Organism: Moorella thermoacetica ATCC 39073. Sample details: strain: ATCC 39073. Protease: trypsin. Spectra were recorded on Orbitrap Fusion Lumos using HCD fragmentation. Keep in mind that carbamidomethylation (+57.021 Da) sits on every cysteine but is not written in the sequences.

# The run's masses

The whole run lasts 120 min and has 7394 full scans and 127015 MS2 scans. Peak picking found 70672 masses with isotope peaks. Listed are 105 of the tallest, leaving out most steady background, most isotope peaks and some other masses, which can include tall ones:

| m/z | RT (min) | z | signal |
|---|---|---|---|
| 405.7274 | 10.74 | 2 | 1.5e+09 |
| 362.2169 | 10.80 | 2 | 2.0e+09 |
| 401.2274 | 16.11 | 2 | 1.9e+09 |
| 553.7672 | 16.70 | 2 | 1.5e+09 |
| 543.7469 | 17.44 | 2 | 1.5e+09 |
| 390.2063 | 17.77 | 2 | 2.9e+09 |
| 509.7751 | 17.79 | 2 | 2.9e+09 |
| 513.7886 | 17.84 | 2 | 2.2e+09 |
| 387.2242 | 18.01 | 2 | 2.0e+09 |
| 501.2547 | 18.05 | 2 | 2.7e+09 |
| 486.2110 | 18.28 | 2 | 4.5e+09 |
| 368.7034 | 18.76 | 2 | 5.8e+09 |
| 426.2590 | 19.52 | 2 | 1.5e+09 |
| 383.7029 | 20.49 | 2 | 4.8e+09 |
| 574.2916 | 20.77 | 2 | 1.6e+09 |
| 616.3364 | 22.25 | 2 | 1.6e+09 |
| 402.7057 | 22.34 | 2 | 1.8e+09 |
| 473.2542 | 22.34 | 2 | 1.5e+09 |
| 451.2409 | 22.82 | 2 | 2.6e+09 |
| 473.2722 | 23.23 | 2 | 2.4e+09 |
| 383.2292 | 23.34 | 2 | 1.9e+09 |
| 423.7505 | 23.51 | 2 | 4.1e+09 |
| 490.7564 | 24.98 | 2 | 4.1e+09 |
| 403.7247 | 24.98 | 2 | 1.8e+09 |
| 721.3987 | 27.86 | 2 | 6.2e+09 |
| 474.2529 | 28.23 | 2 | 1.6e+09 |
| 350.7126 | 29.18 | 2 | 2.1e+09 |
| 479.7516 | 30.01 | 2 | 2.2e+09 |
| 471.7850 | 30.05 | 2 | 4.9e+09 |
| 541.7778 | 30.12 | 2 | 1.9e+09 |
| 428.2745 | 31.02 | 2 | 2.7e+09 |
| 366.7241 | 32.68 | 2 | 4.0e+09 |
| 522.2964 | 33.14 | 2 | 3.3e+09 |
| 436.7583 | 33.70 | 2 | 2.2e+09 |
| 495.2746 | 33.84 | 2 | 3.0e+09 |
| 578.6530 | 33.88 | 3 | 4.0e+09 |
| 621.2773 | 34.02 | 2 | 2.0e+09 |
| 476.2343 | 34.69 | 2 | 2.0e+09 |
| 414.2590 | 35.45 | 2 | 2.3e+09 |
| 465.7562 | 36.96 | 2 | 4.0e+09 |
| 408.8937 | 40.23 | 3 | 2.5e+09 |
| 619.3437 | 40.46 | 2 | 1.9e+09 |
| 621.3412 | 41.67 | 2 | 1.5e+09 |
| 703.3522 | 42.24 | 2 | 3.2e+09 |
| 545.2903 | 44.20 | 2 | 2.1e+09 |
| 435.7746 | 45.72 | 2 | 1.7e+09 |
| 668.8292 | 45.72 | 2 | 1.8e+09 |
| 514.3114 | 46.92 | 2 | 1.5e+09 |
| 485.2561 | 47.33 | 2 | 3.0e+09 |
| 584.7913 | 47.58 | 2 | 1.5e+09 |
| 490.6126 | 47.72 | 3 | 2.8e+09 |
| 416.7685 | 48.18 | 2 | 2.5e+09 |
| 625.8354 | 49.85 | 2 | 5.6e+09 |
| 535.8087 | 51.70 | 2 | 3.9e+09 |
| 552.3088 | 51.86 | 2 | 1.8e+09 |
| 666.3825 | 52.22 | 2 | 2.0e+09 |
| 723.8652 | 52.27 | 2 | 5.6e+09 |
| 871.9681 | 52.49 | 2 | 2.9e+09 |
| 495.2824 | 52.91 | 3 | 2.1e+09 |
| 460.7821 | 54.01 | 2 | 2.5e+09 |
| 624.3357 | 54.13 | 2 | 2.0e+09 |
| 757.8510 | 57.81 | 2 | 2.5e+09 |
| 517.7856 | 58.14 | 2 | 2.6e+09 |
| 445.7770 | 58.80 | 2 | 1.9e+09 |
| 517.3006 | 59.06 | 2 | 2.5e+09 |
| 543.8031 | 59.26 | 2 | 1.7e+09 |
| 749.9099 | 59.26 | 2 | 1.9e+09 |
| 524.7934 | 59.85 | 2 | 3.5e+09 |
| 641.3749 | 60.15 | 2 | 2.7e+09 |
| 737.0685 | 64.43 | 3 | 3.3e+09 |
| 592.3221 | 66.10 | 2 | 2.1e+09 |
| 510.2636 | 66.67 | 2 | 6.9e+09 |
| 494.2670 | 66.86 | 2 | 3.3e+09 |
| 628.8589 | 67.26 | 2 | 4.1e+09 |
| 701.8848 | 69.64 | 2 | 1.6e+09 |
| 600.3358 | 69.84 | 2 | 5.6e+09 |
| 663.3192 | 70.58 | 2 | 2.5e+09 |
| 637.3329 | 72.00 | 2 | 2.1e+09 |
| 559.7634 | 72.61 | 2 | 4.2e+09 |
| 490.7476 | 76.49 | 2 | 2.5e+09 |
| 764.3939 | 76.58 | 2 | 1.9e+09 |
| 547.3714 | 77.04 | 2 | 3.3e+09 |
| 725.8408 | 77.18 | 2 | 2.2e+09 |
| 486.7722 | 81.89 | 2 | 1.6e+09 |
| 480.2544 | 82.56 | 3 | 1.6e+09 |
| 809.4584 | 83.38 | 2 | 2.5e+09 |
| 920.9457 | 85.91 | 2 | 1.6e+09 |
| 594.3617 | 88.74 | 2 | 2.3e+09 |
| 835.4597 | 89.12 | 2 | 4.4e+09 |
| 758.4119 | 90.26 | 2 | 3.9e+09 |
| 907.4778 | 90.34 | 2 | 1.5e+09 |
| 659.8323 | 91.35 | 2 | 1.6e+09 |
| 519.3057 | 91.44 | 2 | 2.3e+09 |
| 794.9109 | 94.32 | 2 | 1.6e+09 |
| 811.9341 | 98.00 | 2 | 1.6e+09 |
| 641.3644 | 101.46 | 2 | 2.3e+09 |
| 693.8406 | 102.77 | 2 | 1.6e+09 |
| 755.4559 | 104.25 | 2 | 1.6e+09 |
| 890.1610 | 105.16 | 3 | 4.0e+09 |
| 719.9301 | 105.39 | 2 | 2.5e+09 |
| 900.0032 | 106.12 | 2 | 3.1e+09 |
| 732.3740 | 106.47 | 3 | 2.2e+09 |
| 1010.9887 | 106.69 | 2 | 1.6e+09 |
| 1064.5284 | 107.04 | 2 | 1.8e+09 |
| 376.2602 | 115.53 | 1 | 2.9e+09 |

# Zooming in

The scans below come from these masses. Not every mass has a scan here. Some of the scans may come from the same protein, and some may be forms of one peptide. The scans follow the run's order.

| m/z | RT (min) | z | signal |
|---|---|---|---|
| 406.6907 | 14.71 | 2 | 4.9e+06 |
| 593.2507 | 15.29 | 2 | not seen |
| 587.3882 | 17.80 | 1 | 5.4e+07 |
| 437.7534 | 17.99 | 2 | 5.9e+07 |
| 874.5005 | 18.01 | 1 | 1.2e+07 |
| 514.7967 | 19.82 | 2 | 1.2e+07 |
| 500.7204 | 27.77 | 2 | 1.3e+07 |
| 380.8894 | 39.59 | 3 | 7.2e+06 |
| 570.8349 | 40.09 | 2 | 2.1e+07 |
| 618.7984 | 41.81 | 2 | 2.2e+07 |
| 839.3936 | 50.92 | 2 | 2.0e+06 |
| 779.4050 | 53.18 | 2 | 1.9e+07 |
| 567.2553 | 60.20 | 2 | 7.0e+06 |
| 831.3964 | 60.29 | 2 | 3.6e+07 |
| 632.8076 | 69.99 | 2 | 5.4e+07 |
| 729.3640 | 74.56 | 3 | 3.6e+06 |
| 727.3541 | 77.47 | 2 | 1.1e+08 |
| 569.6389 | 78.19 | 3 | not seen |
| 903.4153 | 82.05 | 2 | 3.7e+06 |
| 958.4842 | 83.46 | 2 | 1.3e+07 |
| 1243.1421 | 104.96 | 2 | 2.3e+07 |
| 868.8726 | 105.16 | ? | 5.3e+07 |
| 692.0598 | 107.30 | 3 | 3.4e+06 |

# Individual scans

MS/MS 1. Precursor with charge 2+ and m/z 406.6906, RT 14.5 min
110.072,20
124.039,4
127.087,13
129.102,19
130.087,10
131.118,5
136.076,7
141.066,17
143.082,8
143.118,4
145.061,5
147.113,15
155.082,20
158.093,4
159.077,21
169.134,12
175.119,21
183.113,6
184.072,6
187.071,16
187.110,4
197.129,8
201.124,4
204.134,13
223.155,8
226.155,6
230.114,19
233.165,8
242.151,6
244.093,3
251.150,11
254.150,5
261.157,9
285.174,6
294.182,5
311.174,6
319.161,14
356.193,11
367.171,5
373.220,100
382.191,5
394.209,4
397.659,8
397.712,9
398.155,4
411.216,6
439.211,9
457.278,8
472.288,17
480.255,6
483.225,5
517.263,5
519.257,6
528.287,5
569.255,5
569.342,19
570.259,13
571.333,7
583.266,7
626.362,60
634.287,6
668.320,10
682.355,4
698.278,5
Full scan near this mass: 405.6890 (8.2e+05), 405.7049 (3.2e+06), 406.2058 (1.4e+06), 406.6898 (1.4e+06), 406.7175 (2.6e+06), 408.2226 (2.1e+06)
First choice: GSGMIHPN
Conf.: low
Runners-up: none found
Source protein: Arginine biosynthesis bifunctional protein ArgJ (argJ, Q2RG63), if the peptide is right
Peaks accounted for: 110.072 [imm. H], 145.061 [b2], 184.072 [b3-18], 230.114 [y2], 367.171 [y3], 480.255 [y4], 583.266 [b6], 668.320 [y6]

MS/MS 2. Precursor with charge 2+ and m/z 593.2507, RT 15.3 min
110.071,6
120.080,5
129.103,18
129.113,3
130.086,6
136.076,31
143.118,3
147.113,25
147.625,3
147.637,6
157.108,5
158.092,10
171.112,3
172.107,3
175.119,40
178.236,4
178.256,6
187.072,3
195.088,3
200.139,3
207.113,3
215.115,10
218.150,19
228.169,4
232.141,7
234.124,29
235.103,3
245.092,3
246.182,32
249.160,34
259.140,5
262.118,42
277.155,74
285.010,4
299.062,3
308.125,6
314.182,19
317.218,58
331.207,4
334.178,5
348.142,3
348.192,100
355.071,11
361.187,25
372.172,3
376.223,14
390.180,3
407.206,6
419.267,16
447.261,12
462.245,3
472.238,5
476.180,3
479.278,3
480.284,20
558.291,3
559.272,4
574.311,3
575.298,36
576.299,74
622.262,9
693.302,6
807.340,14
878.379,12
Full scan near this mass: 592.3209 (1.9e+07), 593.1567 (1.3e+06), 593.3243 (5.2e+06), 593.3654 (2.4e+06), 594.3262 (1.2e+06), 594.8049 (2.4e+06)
First choice: SGYANACTGER
Conf.: very high
Runners-up: none found
Source protein: Arginine biosynthesis bifunctional protein ArgJ (argJ, Q2RG63)
Peaks accounted for: 129.113 [imm. R], 136.076 [imm. Y], 157.108 [y1-18], 158.092 [y1-17], 175.119 [y1], 308.125 [b3], 361.187 [y3], 476.180 [b5-17], 622.262 [y5], 693.302 [y6], 807.340 [y7], 878.379 [y8]

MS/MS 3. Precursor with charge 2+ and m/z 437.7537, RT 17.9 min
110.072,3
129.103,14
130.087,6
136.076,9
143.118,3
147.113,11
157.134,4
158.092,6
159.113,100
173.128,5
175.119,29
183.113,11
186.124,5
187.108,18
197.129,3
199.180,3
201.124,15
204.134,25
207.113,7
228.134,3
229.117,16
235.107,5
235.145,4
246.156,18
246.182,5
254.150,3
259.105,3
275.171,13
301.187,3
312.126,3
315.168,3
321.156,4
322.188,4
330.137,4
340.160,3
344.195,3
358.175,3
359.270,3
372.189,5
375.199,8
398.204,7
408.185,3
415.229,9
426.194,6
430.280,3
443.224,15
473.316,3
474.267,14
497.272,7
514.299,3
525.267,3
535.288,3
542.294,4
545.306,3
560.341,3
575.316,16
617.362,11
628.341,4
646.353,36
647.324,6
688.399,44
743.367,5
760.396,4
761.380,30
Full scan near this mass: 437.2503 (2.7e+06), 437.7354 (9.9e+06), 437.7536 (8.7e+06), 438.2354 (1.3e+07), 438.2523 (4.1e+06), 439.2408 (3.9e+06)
First choice: SVAGSNLVK
Conf.: very high
Runners-up: none found
Source protein: Arginine biosynthesis bifunctional protein ArgJ (argJ, Q2RG63)
Peaks accounted for: 129.103 [y1-18], 130.087 [y1-17], 147.113 [y1], 159.113 [a2], 187.108 [b2], 228.134 [int(VAG)], 246.182 [y2], 259.105 [int(GSN)], 315.168 [b4], 359.270 [y3], 372.189 [int(GSNL)], 560.341 [y5], 617.362 [y6], 688.399 [y7]

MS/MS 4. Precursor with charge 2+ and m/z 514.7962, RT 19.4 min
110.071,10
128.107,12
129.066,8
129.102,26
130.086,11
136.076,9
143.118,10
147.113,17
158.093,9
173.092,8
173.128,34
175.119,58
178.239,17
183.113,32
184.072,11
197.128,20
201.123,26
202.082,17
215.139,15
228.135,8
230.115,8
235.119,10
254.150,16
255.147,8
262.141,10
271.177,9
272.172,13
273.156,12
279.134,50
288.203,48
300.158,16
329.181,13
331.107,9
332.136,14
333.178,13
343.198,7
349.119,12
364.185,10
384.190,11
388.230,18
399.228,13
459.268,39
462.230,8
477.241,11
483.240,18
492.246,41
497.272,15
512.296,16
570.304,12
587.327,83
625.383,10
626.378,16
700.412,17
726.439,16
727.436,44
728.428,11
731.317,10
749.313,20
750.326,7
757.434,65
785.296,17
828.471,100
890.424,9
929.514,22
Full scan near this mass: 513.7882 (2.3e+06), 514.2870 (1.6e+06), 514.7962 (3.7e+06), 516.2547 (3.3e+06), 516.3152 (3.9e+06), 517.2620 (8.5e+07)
First choice: VTAGIQAAAAR
Conf.: very high
Runners-up: none found
Source protein: Arginine biosynthesis bifunctional protein ArgJ (argJ, Q2RG63)
Peaks accounted for: 129.066 [int(AG)], 158.093 [y1-17], 173.092 [int(TA)], 173.128 [a2], 175.119 [y1], 183.113 [b2-18], 201.123 [b2], 230.115 [int(TAG)], 254.150 [b3-18], 329.181 [b4], 343.198 [int(TAGI)], 388.230 [y4], 459.268 [y5], 570.304 [y6-17], 587.327 [y6], 700.412 [y7], 757.434 [y8], 828.471 [y9], 929.514 [y10]

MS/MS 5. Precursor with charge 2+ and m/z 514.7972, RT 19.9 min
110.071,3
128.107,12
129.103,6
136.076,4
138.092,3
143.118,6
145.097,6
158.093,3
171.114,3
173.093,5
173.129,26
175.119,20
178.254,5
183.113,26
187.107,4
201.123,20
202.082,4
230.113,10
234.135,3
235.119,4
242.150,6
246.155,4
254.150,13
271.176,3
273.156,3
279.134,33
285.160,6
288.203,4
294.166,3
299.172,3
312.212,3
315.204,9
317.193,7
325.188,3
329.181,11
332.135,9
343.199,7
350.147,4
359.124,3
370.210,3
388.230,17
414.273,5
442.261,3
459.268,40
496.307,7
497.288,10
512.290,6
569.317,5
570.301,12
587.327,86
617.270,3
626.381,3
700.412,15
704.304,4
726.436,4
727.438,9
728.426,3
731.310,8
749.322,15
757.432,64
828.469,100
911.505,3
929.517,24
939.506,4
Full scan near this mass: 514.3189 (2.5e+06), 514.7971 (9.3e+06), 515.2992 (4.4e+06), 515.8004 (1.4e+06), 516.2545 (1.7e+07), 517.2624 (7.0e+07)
Same precursor as scan 4 and at about the same time. Recurring here: that scan's y1, y4, y5, y6, y7, y8, y9 and y10.
First choice: VTAGIQAAAAR
Conf.: very high
Runners-up: none found
Source protein: Arginine biosynthesis bifunctional protein ArgJ (argJ, Q2RG63)
Peaks accounted for: 143.118 [int(GI-28)], 145.097 [int(TA-28)], 158.093 [y1-17], 171.114 [int(GI)], 173.093 [int(TA)], 173.129 [a2], 175.119 [y1], 183.113 [b2-18], 201.123 [b2], 230.113 [int(TAG)], 242.150 [int(IQ)], 246.155 [y2], 254.150 [b3-18], 294.166 [y6(2+)], 299.172 [int(GIQ)], 317.193 [y3], 329.181 [b4], 343.199 [int(TAGI)], 370.210 [int(AGIQ)], 388.230 [y4], 459.268 [y5], 570.301 [y6-17], 587.327 [y6], 700.412 [y7], 757.432 [y8], 828.469 [y9], 911.505 [y10-18], 929.517 [y10]

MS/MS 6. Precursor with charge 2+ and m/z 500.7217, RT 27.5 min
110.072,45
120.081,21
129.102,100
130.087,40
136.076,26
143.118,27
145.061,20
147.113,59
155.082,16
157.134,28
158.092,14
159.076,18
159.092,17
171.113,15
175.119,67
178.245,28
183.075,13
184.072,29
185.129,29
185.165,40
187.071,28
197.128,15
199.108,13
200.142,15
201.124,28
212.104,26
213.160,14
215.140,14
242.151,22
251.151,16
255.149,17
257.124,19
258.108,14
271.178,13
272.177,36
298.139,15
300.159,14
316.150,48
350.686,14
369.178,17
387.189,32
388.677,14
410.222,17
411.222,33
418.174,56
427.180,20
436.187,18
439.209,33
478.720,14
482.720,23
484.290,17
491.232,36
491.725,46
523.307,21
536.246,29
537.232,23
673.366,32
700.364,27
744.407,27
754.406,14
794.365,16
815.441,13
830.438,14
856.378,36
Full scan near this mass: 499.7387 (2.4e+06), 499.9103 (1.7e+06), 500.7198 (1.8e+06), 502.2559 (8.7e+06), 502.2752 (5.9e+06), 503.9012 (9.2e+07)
First choice: GSGMIHPNMG
Conf.: low
Runners-up: none found
Source protein: Arginine biosynthesis bifunctional protein ArgJ (argJ, Q2RG63), if the peptide is right
Peaks accounted for: 110.072 [imm. H], 145.061 [b2], 184.072 [b3-18], 388.677 [b8-18(2+)], 418.174 [y4], 794.365 [b8], 856.378 [y8]

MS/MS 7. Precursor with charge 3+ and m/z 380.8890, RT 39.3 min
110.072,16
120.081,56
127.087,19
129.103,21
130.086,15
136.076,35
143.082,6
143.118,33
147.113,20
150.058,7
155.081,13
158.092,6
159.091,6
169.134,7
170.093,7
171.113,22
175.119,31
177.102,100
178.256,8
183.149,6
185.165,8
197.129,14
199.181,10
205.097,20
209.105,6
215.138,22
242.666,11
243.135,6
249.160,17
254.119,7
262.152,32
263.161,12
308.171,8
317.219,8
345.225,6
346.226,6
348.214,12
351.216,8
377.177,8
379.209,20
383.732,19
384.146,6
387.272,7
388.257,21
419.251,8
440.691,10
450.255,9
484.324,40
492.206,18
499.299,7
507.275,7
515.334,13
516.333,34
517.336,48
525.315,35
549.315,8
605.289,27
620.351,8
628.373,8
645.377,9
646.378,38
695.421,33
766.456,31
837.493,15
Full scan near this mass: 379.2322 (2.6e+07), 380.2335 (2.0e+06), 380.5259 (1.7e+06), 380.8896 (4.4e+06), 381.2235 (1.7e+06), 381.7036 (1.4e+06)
First choice: GFVAAGIHAGLK
Conf.: very high
Runners-up: none found
Source protein: Arginine biosynthesis bifunctional protein ArgJ (argJ, Q2RG63)
Peaks accounted for: 110.072 [imm. H], 120.081 [imm. F], 129.103 [y1-18], 130.086 [y1-17], 147.113 [y1], 177.102 [a2], 205.097 [b2], 263.161 [y5(2+)], 308.171 [int(GIH)], 317.219 [y3], 348.214 [y7(2+)], 379.209 [int(AGIH)], 383.732 [y8(2+)], 388.257 [y4], 419.251 [y9(2+)], 525.315 [y5], 695.421 [y7], 766.456 [y8], 837.493 [y9]

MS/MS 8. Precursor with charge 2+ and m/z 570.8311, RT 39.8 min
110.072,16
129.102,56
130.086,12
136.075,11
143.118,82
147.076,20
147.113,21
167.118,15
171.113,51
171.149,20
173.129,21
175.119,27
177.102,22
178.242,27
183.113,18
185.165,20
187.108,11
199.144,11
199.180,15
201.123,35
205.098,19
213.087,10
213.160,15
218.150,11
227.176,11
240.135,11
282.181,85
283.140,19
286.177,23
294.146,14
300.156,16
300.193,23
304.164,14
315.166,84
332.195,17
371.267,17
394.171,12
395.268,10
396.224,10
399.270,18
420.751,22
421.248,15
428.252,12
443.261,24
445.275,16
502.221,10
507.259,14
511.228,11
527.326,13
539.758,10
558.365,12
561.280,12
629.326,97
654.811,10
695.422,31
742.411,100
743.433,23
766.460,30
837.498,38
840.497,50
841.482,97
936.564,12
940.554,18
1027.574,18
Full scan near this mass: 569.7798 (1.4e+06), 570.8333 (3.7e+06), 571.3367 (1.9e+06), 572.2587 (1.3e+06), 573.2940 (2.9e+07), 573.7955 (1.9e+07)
First choice: AVEPGQLINAK with an M+1 precursor
Conf.: high
Runners-up: none found
Source protein: 3-isopropylmalate dehydratase large subunit (leuC, Q2RG98)
Peaks accounted for: 129.102 [y1-18], 130.086 [y1-17], 143.118 [a2], 147.113 [y1], 171.113 [b2], 201.123 [y2-17], 218.150 [y2], 283.140 [int(PGQ)], 300.156 [b3], 315.166 [y3-17], 332.195 [y3], 396.224 [int(PGQL)], 420.751 [y8(2+)], 428.252 [y4-17], 445.275 [y4], 558.365 [y5], 743.433 [y7], 840.497 [y8]

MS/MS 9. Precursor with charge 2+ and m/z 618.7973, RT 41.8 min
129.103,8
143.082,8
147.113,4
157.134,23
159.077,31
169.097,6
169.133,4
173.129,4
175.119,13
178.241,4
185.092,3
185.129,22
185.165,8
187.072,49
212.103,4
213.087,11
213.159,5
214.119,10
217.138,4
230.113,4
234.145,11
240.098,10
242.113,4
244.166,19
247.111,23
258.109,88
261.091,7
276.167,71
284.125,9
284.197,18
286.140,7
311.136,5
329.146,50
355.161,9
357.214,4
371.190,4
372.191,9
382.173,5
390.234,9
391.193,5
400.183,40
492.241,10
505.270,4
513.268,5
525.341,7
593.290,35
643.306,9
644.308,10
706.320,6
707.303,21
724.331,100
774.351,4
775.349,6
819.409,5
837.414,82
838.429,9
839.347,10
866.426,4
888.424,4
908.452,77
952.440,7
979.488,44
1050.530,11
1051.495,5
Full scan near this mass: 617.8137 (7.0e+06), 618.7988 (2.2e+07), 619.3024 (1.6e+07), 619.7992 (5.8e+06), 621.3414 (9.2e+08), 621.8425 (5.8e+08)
First choice: DAAAAIMTTDTR
Conf.: very high
Runners-up: none found
Source protein: Arginine biosynthesis bifunctional protein ArgJ (argJ, Q2RG63)
Peaks accounted for: 143.082 [int(AA)], 157.134 [int(AI-28)], 159.077 [a2], 175.119 [y1], 185.129 [int(AI)], 187.072 [b2], 214.119 [int(AAA)], 230.113 [a3], 240.098 [b3-18], 258.109 [b3], 276.167 [y2], 311.136 [b4-18], 329.146 [b4], 372.191 [a5], 382.173 [b5-18], 391.193 [y3], 400.183 [b5], 492.241 [y4], 513.268 [b6], 593.290 [y5], 644.308 [b7], 706.320 [y6-18], 707.303 [y6-17], 724.331 [y6], 819.409 [y7-18], 837.414 [y7], 908.452 [y8], 979.488 [y9], 1050.530 [y10]

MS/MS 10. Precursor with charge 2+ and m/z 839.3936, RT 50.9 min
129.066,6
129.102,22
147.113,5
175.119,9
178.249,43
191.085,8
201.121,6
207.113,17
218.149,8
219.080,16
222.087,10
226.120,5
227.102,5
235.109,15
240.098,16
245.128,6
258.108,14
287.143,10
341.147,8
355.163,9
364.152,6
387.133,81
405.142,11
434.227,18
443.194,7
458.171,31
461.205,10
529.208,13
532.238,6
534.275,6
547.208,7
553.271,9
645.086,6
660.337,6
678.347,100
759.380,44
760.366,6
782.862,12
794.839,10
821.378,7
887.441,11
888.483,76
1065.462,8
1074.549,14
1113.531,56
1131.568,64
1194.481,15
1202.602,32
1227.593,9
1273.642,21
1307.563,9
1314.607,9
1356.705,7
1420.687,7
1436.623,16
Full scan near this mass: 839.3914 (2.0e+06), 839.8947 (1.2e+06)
First choice: EQM[Oxidation]AAGGEPLPFSEAK
Conf.: very high
Runners-up: none found
Source protein: Arginine biosynthesis bifunctional protein ArgJ (argJ, Q2RG63)
Peaks accounted for: 129.066 [int(AG)], 129.102 [y1-18], 147.113 [y1], 191.085 [int(M[Oxidation]A-28)], 201.121 [y2-17], 207.113 [int(FS-28)], 218.149 [y2], 219.080 [int(M[Oxidation]A)], 227.102 [int(EP)], 235.109 [int(FS)], 240.098 [b2-18], 245.128 [int(PF)], 258.108 [b2], 341.147 [b3-64], 364.152 [int(FSE)], 387.133 [b3-18], 405.142 [b3], 434.227 [y4], 458.171 [b4-18], 461.205 [int(PFSE)], 529.208 [b5-18], 532.238 [int(PFSEA)], 547.208 [b5], 660.337 [y6-18], 678.347 [y6], 888.483 [y8], 1074.549 [y10], 1131.568 [y11], 1202.602 [y12], 1273.642 [y13], 1420.687 [y14]

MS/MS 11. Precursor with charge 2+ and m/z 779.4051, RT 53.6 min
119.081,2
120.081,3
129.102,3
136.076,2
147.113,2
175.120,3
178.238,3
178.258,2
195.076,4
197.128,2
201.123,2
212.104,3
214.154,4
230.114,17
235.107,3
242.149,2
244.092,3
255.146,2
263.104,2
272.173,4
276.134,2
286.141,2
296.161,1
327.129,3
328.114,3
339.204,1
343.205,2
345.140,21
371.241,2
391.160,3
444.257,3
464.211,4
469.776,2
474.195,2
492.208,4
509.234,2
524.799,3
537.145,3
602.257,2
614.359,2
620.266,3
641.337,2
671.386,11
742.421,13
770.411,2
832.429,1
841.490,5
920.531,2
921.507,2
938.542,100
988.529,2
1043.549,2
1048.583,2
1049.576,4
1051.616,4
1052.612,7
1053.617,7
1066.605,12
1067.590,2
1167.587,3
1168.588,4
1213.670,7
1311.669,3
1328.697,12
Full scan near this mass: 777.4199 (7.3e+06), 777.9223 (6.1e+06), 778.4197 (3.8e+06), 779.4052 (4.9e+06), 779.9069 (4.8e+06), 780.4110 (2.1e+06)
First choice: TQDFQPVAGGITAPR
Conf.: very high
Runners-up: none found
Source protein: Arginine biosynthesis bifunctional protein ArgJ (argJ, Q2RG63)
Peaks accounted for: 120.081 [imm. F], 175.120 [y1], 197.128 [int(PV)], 212.104 [b2-18], 230.114 [b2], 235.107 [int(DF-28)], 244.092 [int(QD)], 255.146 [y2-17], 263.104 [int(DF)], 272.173 [y2], 276.134 [int(FQ)], 327.129 [b3-18], 328.114 [b3-17], 343.205 [y3], 345.140 [b3], 391.160 [int(QDF)], 444.257 [y4], 464.211 [a4], 469.776 [y10(2+)], 474.195 [b4-18], 492.208 [b4], 524.799 [y11-18(2+)], 602.257 [b5-18], 614.359 [y6], 620.266 [b5], 671.386 [y7], 742.421 [y8], 841.490 [y9], 920.531 [y10-18], 921.507 [y10-17], 938.542 [y10], 1048.583 [y11-18], 1049.576 [y11-17], 1066.605 [y11], 1213.670 [y12], 1311.669 [y13-17], 1328.697 [y13]

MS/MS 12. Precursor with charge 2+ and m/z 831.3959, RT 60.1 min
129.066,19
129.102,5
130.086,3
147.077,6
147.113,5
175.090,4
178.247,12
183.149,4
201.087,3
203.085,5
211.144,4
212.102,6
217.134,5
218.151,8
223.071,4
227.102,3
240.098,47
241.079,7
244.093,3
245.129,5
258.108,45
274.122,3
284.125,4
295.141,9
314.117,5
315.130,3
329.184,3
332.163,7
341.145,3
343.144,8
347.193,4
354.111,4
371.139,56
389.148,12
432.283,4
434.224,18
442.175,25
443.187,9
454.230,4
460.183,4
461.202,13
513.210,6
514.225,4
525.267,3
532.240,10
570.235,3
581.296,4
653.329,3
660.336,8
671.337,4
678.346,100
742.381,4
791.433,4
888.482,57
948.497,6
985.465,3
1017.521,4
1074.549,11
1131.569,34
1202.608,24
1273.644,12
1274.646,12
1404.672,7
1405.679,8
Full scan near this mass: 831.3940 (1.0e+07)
Relative to scan 10, the neutral mass is about 16.00 Da lighter. Recurring here: scan 10's y2, y4, y6, y8, y10, y11, y12 and y13. Shifted by that mass: scan 10's b3 to 389.148, y14 to 1404.672.
First choice: EQMAAGGEPLPFSEAK
Conf.: very high
Runners-up: none found
Source protein: Arginine biosynthesis bifunctional protein ArgJ (argJ, Q2RG63)
Peaks accounted for: 129.066 [int(AG)], 129.102 [y1-18], 130.086 [y1-17], 147.113 [y1], 175.090 [int(MA-28)], 183.149 [int(PL-28)], 201.087 [int(EA)], 203.085 [int(MA)], 211.144 [int(PL)], 217.134 [int(PF-28)], 218.151 [y2], 227.102 [int(EP)], 240.098 [b2-18], 241.079 [b2-17], 244.093 [int(GGE)], 245.129 [int(PF)], 258.108 [b2], 274.122 [int(MAA)], 284.125 [int(GEP)], 315.130 [int(AGGE)], 329.184 [y3-18], 332.163 [int(PFS)], 341.145 [int(GGEP)], 347.193 [y3], 371.139 [b3-18], 389.148 [b3], 434.224 [y4], 442.175 [b4-18], 460.183 [b4], 461.202 [int(PFSE)], 513.210 [b5-18], 532.240 [int(PFSEA)], 570.235 [b6-18], 581.296 [y5], 660.336 [y6-18], 671.337 [int(PLPFSE)], 678.346 [y6], 791.433 [y7], 888.482 [y8], 1017.521 [y9], 1074.549 [y10], 1131.569 [y11], 1202.608 [y12], 1273.644 [y13], 1274.646 [y13+i], 1404.672 [y14], 1405.679 [y14+i]

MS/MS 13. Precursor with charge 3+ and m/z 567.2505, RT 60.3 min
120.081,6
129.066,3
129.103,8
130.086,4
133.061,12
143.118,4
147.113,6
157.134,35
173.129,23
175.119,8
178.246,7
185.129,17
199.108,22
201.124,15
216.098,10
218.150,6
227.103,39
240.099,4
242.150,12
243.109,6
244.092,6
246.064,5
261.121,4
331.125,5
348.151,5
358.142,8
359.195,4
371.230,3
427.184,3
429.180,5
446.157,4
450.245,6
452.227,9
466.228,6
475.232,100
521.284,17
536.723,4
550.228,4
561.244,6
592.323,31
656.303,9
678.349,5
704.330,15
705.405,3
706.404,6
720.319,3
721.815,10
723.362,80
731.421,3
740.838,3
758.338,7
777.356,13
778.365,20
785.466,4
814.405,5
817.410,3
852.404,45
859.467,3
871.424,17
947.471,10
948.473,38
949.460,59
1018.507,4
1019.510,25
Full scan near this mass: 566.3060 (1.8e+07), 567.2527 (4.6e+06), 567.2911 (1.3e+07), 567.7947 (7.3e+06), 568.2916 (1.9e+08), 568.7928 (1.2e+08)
First choice: EQMAAGGEPLPFSEAK and a calcium ion in place of two protons (+37.947 Da), position not fixed by the fragments
Conf.: low
Runners-up: none found
Source protein: Arginine biosynthesis bifunctional protein ArgJ (argJ, Q2RG63), if the peptide is right
Peaks accounted for: 120.081 [imm. F], 129.103 [y1-18], 130.086 [y1-17], 147.113 [y1], 201.124 [y2-17], 218.150 [y2], 240.099 [b2-18], 561.244 [p-18(3+)], 656.303 [y13(2+)], 678.349 [y6], 721.815 [y14(2+)]

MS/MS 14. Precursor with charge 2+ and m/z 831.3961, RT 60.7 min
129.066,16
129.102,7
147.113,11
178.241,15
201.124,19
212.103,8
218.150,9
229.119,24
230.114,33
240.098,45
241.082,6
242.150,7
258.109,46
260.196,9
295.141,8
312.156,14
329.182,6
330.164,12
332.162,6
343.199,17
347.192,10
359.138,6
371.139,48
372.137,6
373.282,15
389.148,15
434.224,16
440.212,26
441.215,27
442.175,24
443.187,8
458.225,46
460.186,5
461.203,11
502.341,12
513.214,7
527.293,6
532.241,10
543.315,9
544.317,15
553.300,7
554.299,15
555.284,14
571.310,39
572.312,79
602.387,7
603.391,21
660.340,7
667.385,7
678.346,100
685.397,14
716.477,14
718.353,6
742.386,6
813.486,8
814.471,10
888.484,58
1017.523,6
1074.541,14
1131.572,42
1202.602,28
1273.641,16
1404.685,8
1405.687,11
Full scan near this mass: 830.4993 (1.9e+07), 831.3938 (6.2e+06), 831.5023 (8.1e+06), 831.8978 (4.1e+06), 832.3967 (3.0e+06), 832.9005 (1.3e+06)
The same precursor as scan 12. Recurring here: scan 12's y6, y8, y9, y10, y11, y12, y13 and y14.
First choice: EQMAAGGEPLPFSEAK
Conf.: very high
Runners-up: none found
Source protein: Arginine biosynthesis bifunctional protein ArgJ (argJ, Q2RG63)
Peaks accounted for: 129.066 [int(AG)], 129.102 [y1-18], 147.113 [y1], 201.124 [y2-17], 218.150 [y2], 230.114 [a2], 240.098 [b2-18], 241.082 [b2-17], 258.109 [b2], 329.182 [y3-18], 330.164 [y3-17], 332.162 [int(PFS)], 347.192 [y3], 371.139 [b3-18], 389.148 [b3], 434.224 [y4], 442.175 [b4-18], 460.186 [b4], 461.203 [int(PFSE)], 513.214 [b5-18], 532.241 [int(PFSEA)], 660.340 [y6-18], 678.346 [y6], 888.484 [y8], 1017.523 [y9], 1074.541 [y10], 1131.572 [y11], 1202.602 [y12], 1273.641 [y13], 1404.685 [y14], 1405.687 [y14+i]

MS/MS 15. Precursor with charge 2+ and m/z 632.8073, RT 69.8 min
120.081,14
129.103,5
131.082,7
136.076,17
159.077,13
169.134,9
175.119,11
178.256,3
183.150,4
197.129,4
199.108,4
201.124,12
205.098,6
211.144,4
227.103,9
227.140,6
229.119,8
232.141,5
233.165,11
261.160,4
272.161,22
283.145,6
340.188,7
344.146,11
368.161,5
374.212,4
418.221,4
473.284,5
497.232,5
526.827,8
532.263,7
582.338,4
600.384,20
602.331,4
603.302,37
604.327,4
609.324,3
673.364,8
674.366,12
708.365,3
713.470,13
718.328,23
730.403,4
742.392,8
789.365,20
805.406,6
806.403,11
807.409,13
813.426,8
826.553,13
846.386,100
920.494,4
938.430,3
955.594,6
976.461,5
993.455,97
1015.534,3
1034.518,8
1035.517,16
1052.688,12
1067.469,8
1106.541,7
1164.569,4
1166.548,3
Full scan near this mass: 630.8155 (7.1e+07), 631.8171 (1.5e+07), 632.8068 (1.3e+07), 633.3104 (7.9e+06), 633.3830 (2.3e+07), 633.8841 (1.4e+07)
First choice: SAIFGADANWGR
Conf.: very high
Runners-up: none found
Source protein: Arginine biosynthesis bifunctional protein ArgJ (argJ, Q2RG63)
Peaks accounted for: 120.081 [imm. F], 131.082 [a2], 159.077 [b2], 175.119 [y1], 205.098 [int(FG)], 232.141 [y2], 233.165 [int(IF-28)], 261.160 [int(IF)], 272.161 [b3], 418.221 [y3], 497.232 [y9(2+)], 532.263 [y4], 603.302 [y5], 718.328 [y6], 789.365 [y7], 846.386 [y8], 993.455 [y9], 1106.541 [y10]
Likely interfering peptide: VNPELIGGVVIR, charge 2, m/z 633.38; its peaks: 600.384 [y6], 713.470 [y7], 826.553 [y8], 955.594 [y9]

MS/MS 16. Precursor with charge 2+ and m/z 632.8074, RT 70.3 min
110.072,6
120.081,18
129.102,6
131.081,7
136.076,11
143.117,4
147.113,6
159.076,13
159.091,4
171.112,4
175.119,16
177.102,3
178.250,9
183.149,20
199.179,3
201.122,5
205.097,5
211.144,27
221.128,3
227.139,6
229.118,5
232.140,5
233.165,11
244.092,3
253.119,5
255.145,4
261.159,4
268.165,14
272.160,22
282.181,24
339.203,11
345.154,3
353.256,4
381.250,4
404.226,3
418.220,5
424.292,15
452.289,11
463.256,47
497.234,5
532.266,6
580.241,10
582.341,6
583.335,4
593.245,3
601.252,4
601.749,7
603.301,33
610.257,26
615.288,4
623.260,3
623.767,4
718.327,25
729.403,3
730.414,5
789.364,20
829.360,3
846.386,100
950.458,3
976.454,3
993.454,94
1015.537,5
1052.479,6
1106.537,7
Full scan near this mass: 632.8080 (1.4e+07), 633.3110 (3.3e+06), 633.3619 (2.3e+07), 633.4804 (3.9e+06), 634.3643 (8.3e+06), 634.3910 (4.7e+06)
Same precursor as scan 15. The peaks in common include that scan's y4, y5, y6, y7, y8, y9, y9(2+) and y10.
First choice: SAIFGADANWGR
Conf.: very high
Runners-up: none found
Source protein: Arginine biosynthesis bifunctional protein ArgJ (argJ, Q2RG63)
Peaks accounted for: 120.081 [imm. F], 131.081 [a2], 159.076 [b2], 159.091 [imm. W], 175.119 [y1], 177.102 [int(FG-28)], 205.097 [int(FG)], 232.140 [y2], 233.165 [int(IF-28)], 244.092 [int(GAD)], 261.159 [int(IF)], 272.160 [b3], 418.220 [y3], 497.234 [y9(2+)], 532.266 [y4], 603.301 [y5], 718.327 [y6], 789.364 [y7], 829.360 [y8-17], 846.386 [y8], 993.454 [y9], 1106.537 [y10]

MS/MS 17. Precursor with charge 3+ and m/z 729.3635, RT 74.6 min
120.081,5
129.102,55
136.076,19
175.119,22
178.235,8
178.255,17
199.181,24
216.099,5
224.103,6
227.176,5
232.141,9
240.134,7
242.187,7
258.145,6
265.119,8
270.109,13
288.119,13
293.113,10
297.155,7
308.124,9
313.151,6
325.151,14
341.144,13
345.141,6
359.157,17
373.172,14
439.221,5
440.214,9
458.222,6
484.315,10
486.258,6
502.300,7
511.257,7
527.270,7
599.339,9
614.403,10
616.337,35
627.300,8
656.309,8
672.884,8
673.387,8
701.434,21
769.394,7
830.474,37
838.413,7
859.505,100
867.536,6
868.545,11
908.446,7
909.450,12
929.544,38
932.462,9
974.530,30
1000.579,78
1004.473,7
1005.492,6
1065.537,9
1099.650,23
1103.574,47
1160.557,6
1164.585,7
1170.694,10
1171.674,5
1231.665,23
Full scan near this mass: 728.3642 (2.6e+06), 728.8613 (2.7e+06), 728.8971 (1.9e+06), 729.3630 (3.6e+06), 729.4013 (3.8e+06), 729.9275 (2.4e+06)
First choice: SGAEIDPDKIDIYLESHAGR
Conf.: high
Runners-up: none found
Source protein: Arginine biosynthesis bifunctional protein ArgJ (argJ, Q2RG63)
Peaks accounted for: 136.076 [imm. Y], 175.119 [y1], 216.099 [b3], 232.141 [y2], 345.141 [b4], 440.214 [b5-18], 458.222 [b5], 527.270 [y5], 656.309 [y6], 769.394 [y7], 932.462 [y8], 1160.557 [y10]

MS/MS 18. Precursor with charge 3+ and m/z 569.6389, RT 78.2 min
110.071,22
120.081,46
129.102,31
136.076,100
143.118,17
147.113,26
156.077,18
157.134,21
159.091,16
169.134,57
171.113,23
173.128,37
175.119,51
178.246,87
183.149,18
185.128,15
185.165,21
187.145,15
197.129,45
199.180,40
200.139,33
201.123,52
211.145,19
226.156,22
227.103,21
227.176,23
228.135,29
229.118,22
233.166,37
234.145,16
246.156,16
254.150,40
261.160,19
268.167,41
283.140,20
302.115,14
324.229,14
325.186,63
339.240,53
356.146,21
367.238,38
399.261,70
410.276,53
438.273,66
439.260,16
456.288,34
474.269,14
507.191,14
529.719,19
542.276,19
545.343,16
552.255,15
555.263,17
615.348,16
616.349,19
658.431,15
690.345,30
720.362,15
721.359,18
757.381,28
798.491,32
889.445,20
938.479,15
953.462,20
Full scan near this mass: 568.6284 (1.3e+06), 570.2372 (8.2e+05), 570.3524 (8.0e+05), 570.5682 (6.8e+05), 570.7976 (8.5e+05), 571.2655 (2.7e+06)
First choice: LITVEVYGAASEVEAR
Conf.: moderate
Runners-up: none found
Source protein: Arginine biosynthesis bifunctional protein ArgJ (argJ, Q2RG63), if the peptide is right
Peaks accounted for: 136.076 [imm. Y], 175.119 [y1], 199.180 [a2], 227.176 [b2], 246.156 [y2], 474.269 [y4], 690.345 [y6], 889.445 [y9]

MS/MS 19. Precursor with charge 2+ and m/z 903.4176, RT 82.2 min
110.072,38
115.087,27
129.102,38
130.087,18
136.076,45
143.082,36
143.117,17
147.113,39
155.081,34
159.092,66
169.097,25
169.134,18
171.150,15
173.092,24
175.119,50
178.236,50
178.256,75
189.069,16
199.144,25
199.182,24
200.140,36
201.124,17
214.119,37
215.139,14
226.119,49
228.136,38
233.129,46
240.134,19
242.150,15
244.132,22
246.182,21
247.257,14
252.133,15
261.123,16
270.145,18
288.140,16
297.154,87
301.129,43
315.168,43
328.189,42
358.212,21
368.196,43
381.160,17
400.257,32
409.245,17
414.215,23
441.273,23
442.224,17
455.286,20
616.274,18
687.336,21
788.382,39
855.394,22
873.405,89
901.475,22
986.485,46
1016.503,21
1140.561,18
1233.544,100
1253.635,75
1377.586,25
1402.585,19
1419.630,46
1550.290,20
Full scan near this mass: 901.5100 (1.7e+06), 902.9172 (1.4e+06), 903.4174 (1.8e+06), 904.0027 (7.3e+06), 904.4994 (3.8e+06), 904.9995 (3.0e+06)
First choice: AAATAWGCDLTYDYVK with an M+1 precursor
Conf.: very high
Runners-up: none found
Source protein: Arginine biosynthesis bifunctional protein ArgJ (argJ, Q2RG63)
Peaks accounted for: 115.087 [a2], 129.102 [y1-18], 130.087 [y1-17], 136.076 [imm. Y], 143.082 [b2], 147.113 [y1], 159.092 [imm. W], 214.119 [b3], 226.119 [int(AAT-18)], 244.132 [int(AAT)], 246.182 [y2], 297.154 [b4-18], 315.168 [b4], 368.196 [b5-18], 409.245 [y3], 687.336 [y5], 788.382 [y6], 901.475 [y7], 1016.503 [y8], 1233.544 [y10], 1402.585 [y11-17], 1419.630 [y11]

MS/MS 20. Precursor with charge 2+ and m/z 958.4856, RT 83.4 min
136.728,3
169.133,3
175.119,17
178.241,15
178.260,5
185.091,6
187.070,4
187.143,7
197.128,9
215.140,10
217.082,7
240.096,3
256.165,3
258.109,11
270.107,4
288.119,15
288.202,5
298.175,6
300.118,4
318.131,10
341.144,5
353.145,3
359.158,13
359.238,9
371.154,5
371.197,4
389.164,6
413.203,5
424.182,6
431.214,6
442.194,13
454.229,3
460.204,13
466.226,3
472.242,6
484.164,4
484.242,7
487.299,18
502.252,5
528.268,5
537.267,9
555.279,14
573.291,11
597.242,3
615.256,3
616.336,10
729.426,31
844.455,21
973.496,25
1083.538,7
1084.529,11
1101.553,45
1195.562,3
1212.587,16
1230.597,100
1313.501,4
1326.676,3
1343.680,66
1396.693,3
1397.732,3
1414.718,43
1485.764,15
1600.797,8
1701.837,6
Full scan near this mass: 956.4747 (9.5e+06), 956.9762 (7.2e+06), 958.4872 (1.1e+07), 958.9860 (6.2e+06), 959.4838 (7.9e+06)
First choice: LTTDAAIEQEDLEQALR
Conf.: very high
Runners-up: none found
Source protein: Arginine biosynthesis bifunctional protein ArgJ (argJ, Q2RG63)
Peaks accounted for: 175.119 [y1], 187.070 [int(DA)], 187.143 [a2], 197.128 [b2-18], 215.140 [b2], 217.082 [int(TD)], 240.096 [int(EQ-18)], 256.165 [int(AAI)], 258.109 [int(EQ)], 270.107 [int(TDA-18)], 288.119 [int(TDA)], 288.202 [y2], 298.175 [b3-18], 300.118 [int(TTD-18)], 318.131 [int(TTD)], 359.158 [int(TDAA)], 359.238 [y3], 389.164 [int(TTDA)], 413.203 [b4-18], 431.214 [b4], 484.242 [b5-18], 487.299 [y4], 502.252 [b5], 555.279 [b6-18], 573.291 [b6], 616.336 [y5], 729.426 [y6], 844.455 [y7], 973.496 [y8], 1083.538 [y9-18], 1084.529 [y9-17], 1101.553 [y9], 1212.587 [y10-18], 1230.597 [y10], 1343.680 [y11], 1396.693 [y12-18], 1414.718 [y12], 1485.764 [y13], 1600.797 [y14], 1701.837 [y15]

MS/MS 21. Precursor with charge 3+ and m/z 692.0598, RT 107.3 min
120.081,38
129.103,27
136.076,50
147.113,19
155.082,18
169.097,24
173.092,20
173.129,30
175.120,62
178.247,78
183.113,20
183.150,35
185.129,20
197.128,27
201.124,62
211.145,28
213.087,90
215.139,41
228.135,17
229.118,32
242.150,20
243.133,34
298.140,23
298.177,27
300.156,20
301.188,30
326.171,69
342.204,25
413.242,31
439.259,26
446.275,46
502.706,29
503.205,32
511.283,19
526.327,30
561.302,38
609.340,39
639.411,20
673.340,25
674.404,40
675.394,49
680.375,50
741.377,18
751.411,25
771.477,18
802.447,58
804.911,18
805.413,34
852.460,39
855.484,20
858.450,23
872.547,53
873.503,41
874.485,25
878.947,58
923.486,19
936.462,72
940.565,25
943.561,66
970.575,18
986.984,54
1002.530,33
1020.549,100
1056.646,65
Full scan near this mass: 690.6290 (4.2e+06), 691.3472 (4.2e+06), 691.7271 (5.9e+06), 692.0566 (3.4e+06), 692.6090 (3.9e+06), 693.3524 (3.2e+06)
First choice: LDLALIVSEVPATAAAVYTR with an M+1 precursor
Conf.: very high
Runners-up: none found
Source protein: Arginine biosynthesis bifunctional protein ArgJ (argJ, Q2RG63)
Peaks accounted for: 136.076 [imm. Y], 175.120 [y1], 201.124 [a2], 229.118 [b2], 242.150 [int(AAV)], 300.156 [int(DLA)], 326.171 [int(EVP)], 342.204 [b3], 413.242 [b4], 526.327 [b5], 609.340 [y5], 639.411 [b6], 680.375 [y6], 751.411 [y7], 852.460 [y8], 1020.549 [y10]

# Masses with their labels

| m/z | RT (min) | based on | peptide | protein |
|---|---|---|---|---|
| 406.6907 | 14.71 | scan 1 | GSGMIHPN (uncertain) | argJ, if the peptide is right |
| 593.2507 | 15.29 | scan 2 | SGYANACTGER | argJ |
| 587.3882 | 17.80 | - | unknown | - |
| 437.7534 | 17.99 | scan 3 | SVAGSNLVK | argJ |
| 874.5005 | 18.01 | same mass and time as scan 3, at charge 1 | SVAGSNLVK | argJ |
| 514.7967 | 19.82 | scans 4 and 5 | VTAGIQAAAAR | argJ |
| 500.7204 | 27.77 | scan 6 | GSGMIHPNMG (only a guess) | argJ, if the peptide is right |
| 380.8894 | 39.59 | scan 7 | GFVAAGIHAGLK | argJ |
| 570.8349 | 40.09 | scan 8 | AVEPGQLINAK with an M+1 precursor | leuC |
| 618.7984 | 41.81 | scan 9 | DAAAAIMTTDTR | argJ |
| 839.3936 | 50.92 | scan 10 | EQM[Oxidation]AAGGEPLPFSEAK | argJ |
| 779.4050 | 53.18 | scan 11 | TQDFQPVAGGITAPR | argJ |
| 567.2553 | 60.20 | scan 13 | EQMAAGGEPLPFSEAK with a calcium ion in place of two protons (+37.947 Da); the site is not settled (only a guess) | argJ, if the peptide is right |
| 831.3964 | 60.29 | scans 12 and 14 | EQMAAGGEPLPFSEAK | argJ |
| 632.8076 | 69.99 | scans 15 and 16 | SAIFGADANWGR | argJ |
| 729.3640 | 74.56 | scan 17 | SGAEIDPDKIDIYLESHAGR | argJ |
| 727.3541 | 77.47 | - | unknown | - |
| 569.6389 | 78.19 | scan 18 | LITVEVYGAASEVEAR (uncertain) | argJ, if the peptide is right |
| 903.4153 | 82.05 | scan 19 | AAATAWGCDLTYDYVK with an M+1 precursor | argJ |
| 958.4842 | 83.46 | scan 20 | LTTDAAIEQEDLEQALR | argJ |
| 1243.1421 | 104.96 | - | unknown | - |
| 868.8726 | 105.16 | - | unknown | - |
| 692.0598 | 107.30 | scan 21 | LDLALIVSEVPATAAAVYTR with an M+1 precursor | argJ |

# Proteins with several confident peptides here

- Scans 2, 3, 4, 5, 7, 9, 10, 11, 12, 14, 15, 16, 17, 19, 20 and 21: 12 peptides of Arginine biosynthesis bifunctional protein ArgJ (argJ, Q2RG63). These scans cover residues 2-28, 32-51, 78-88, 128-138, 146-157, 195-211, 299-319, 327-362 and 383-398 of its 405 residues. Scans 1, 6, 13 and 18 may belong here too.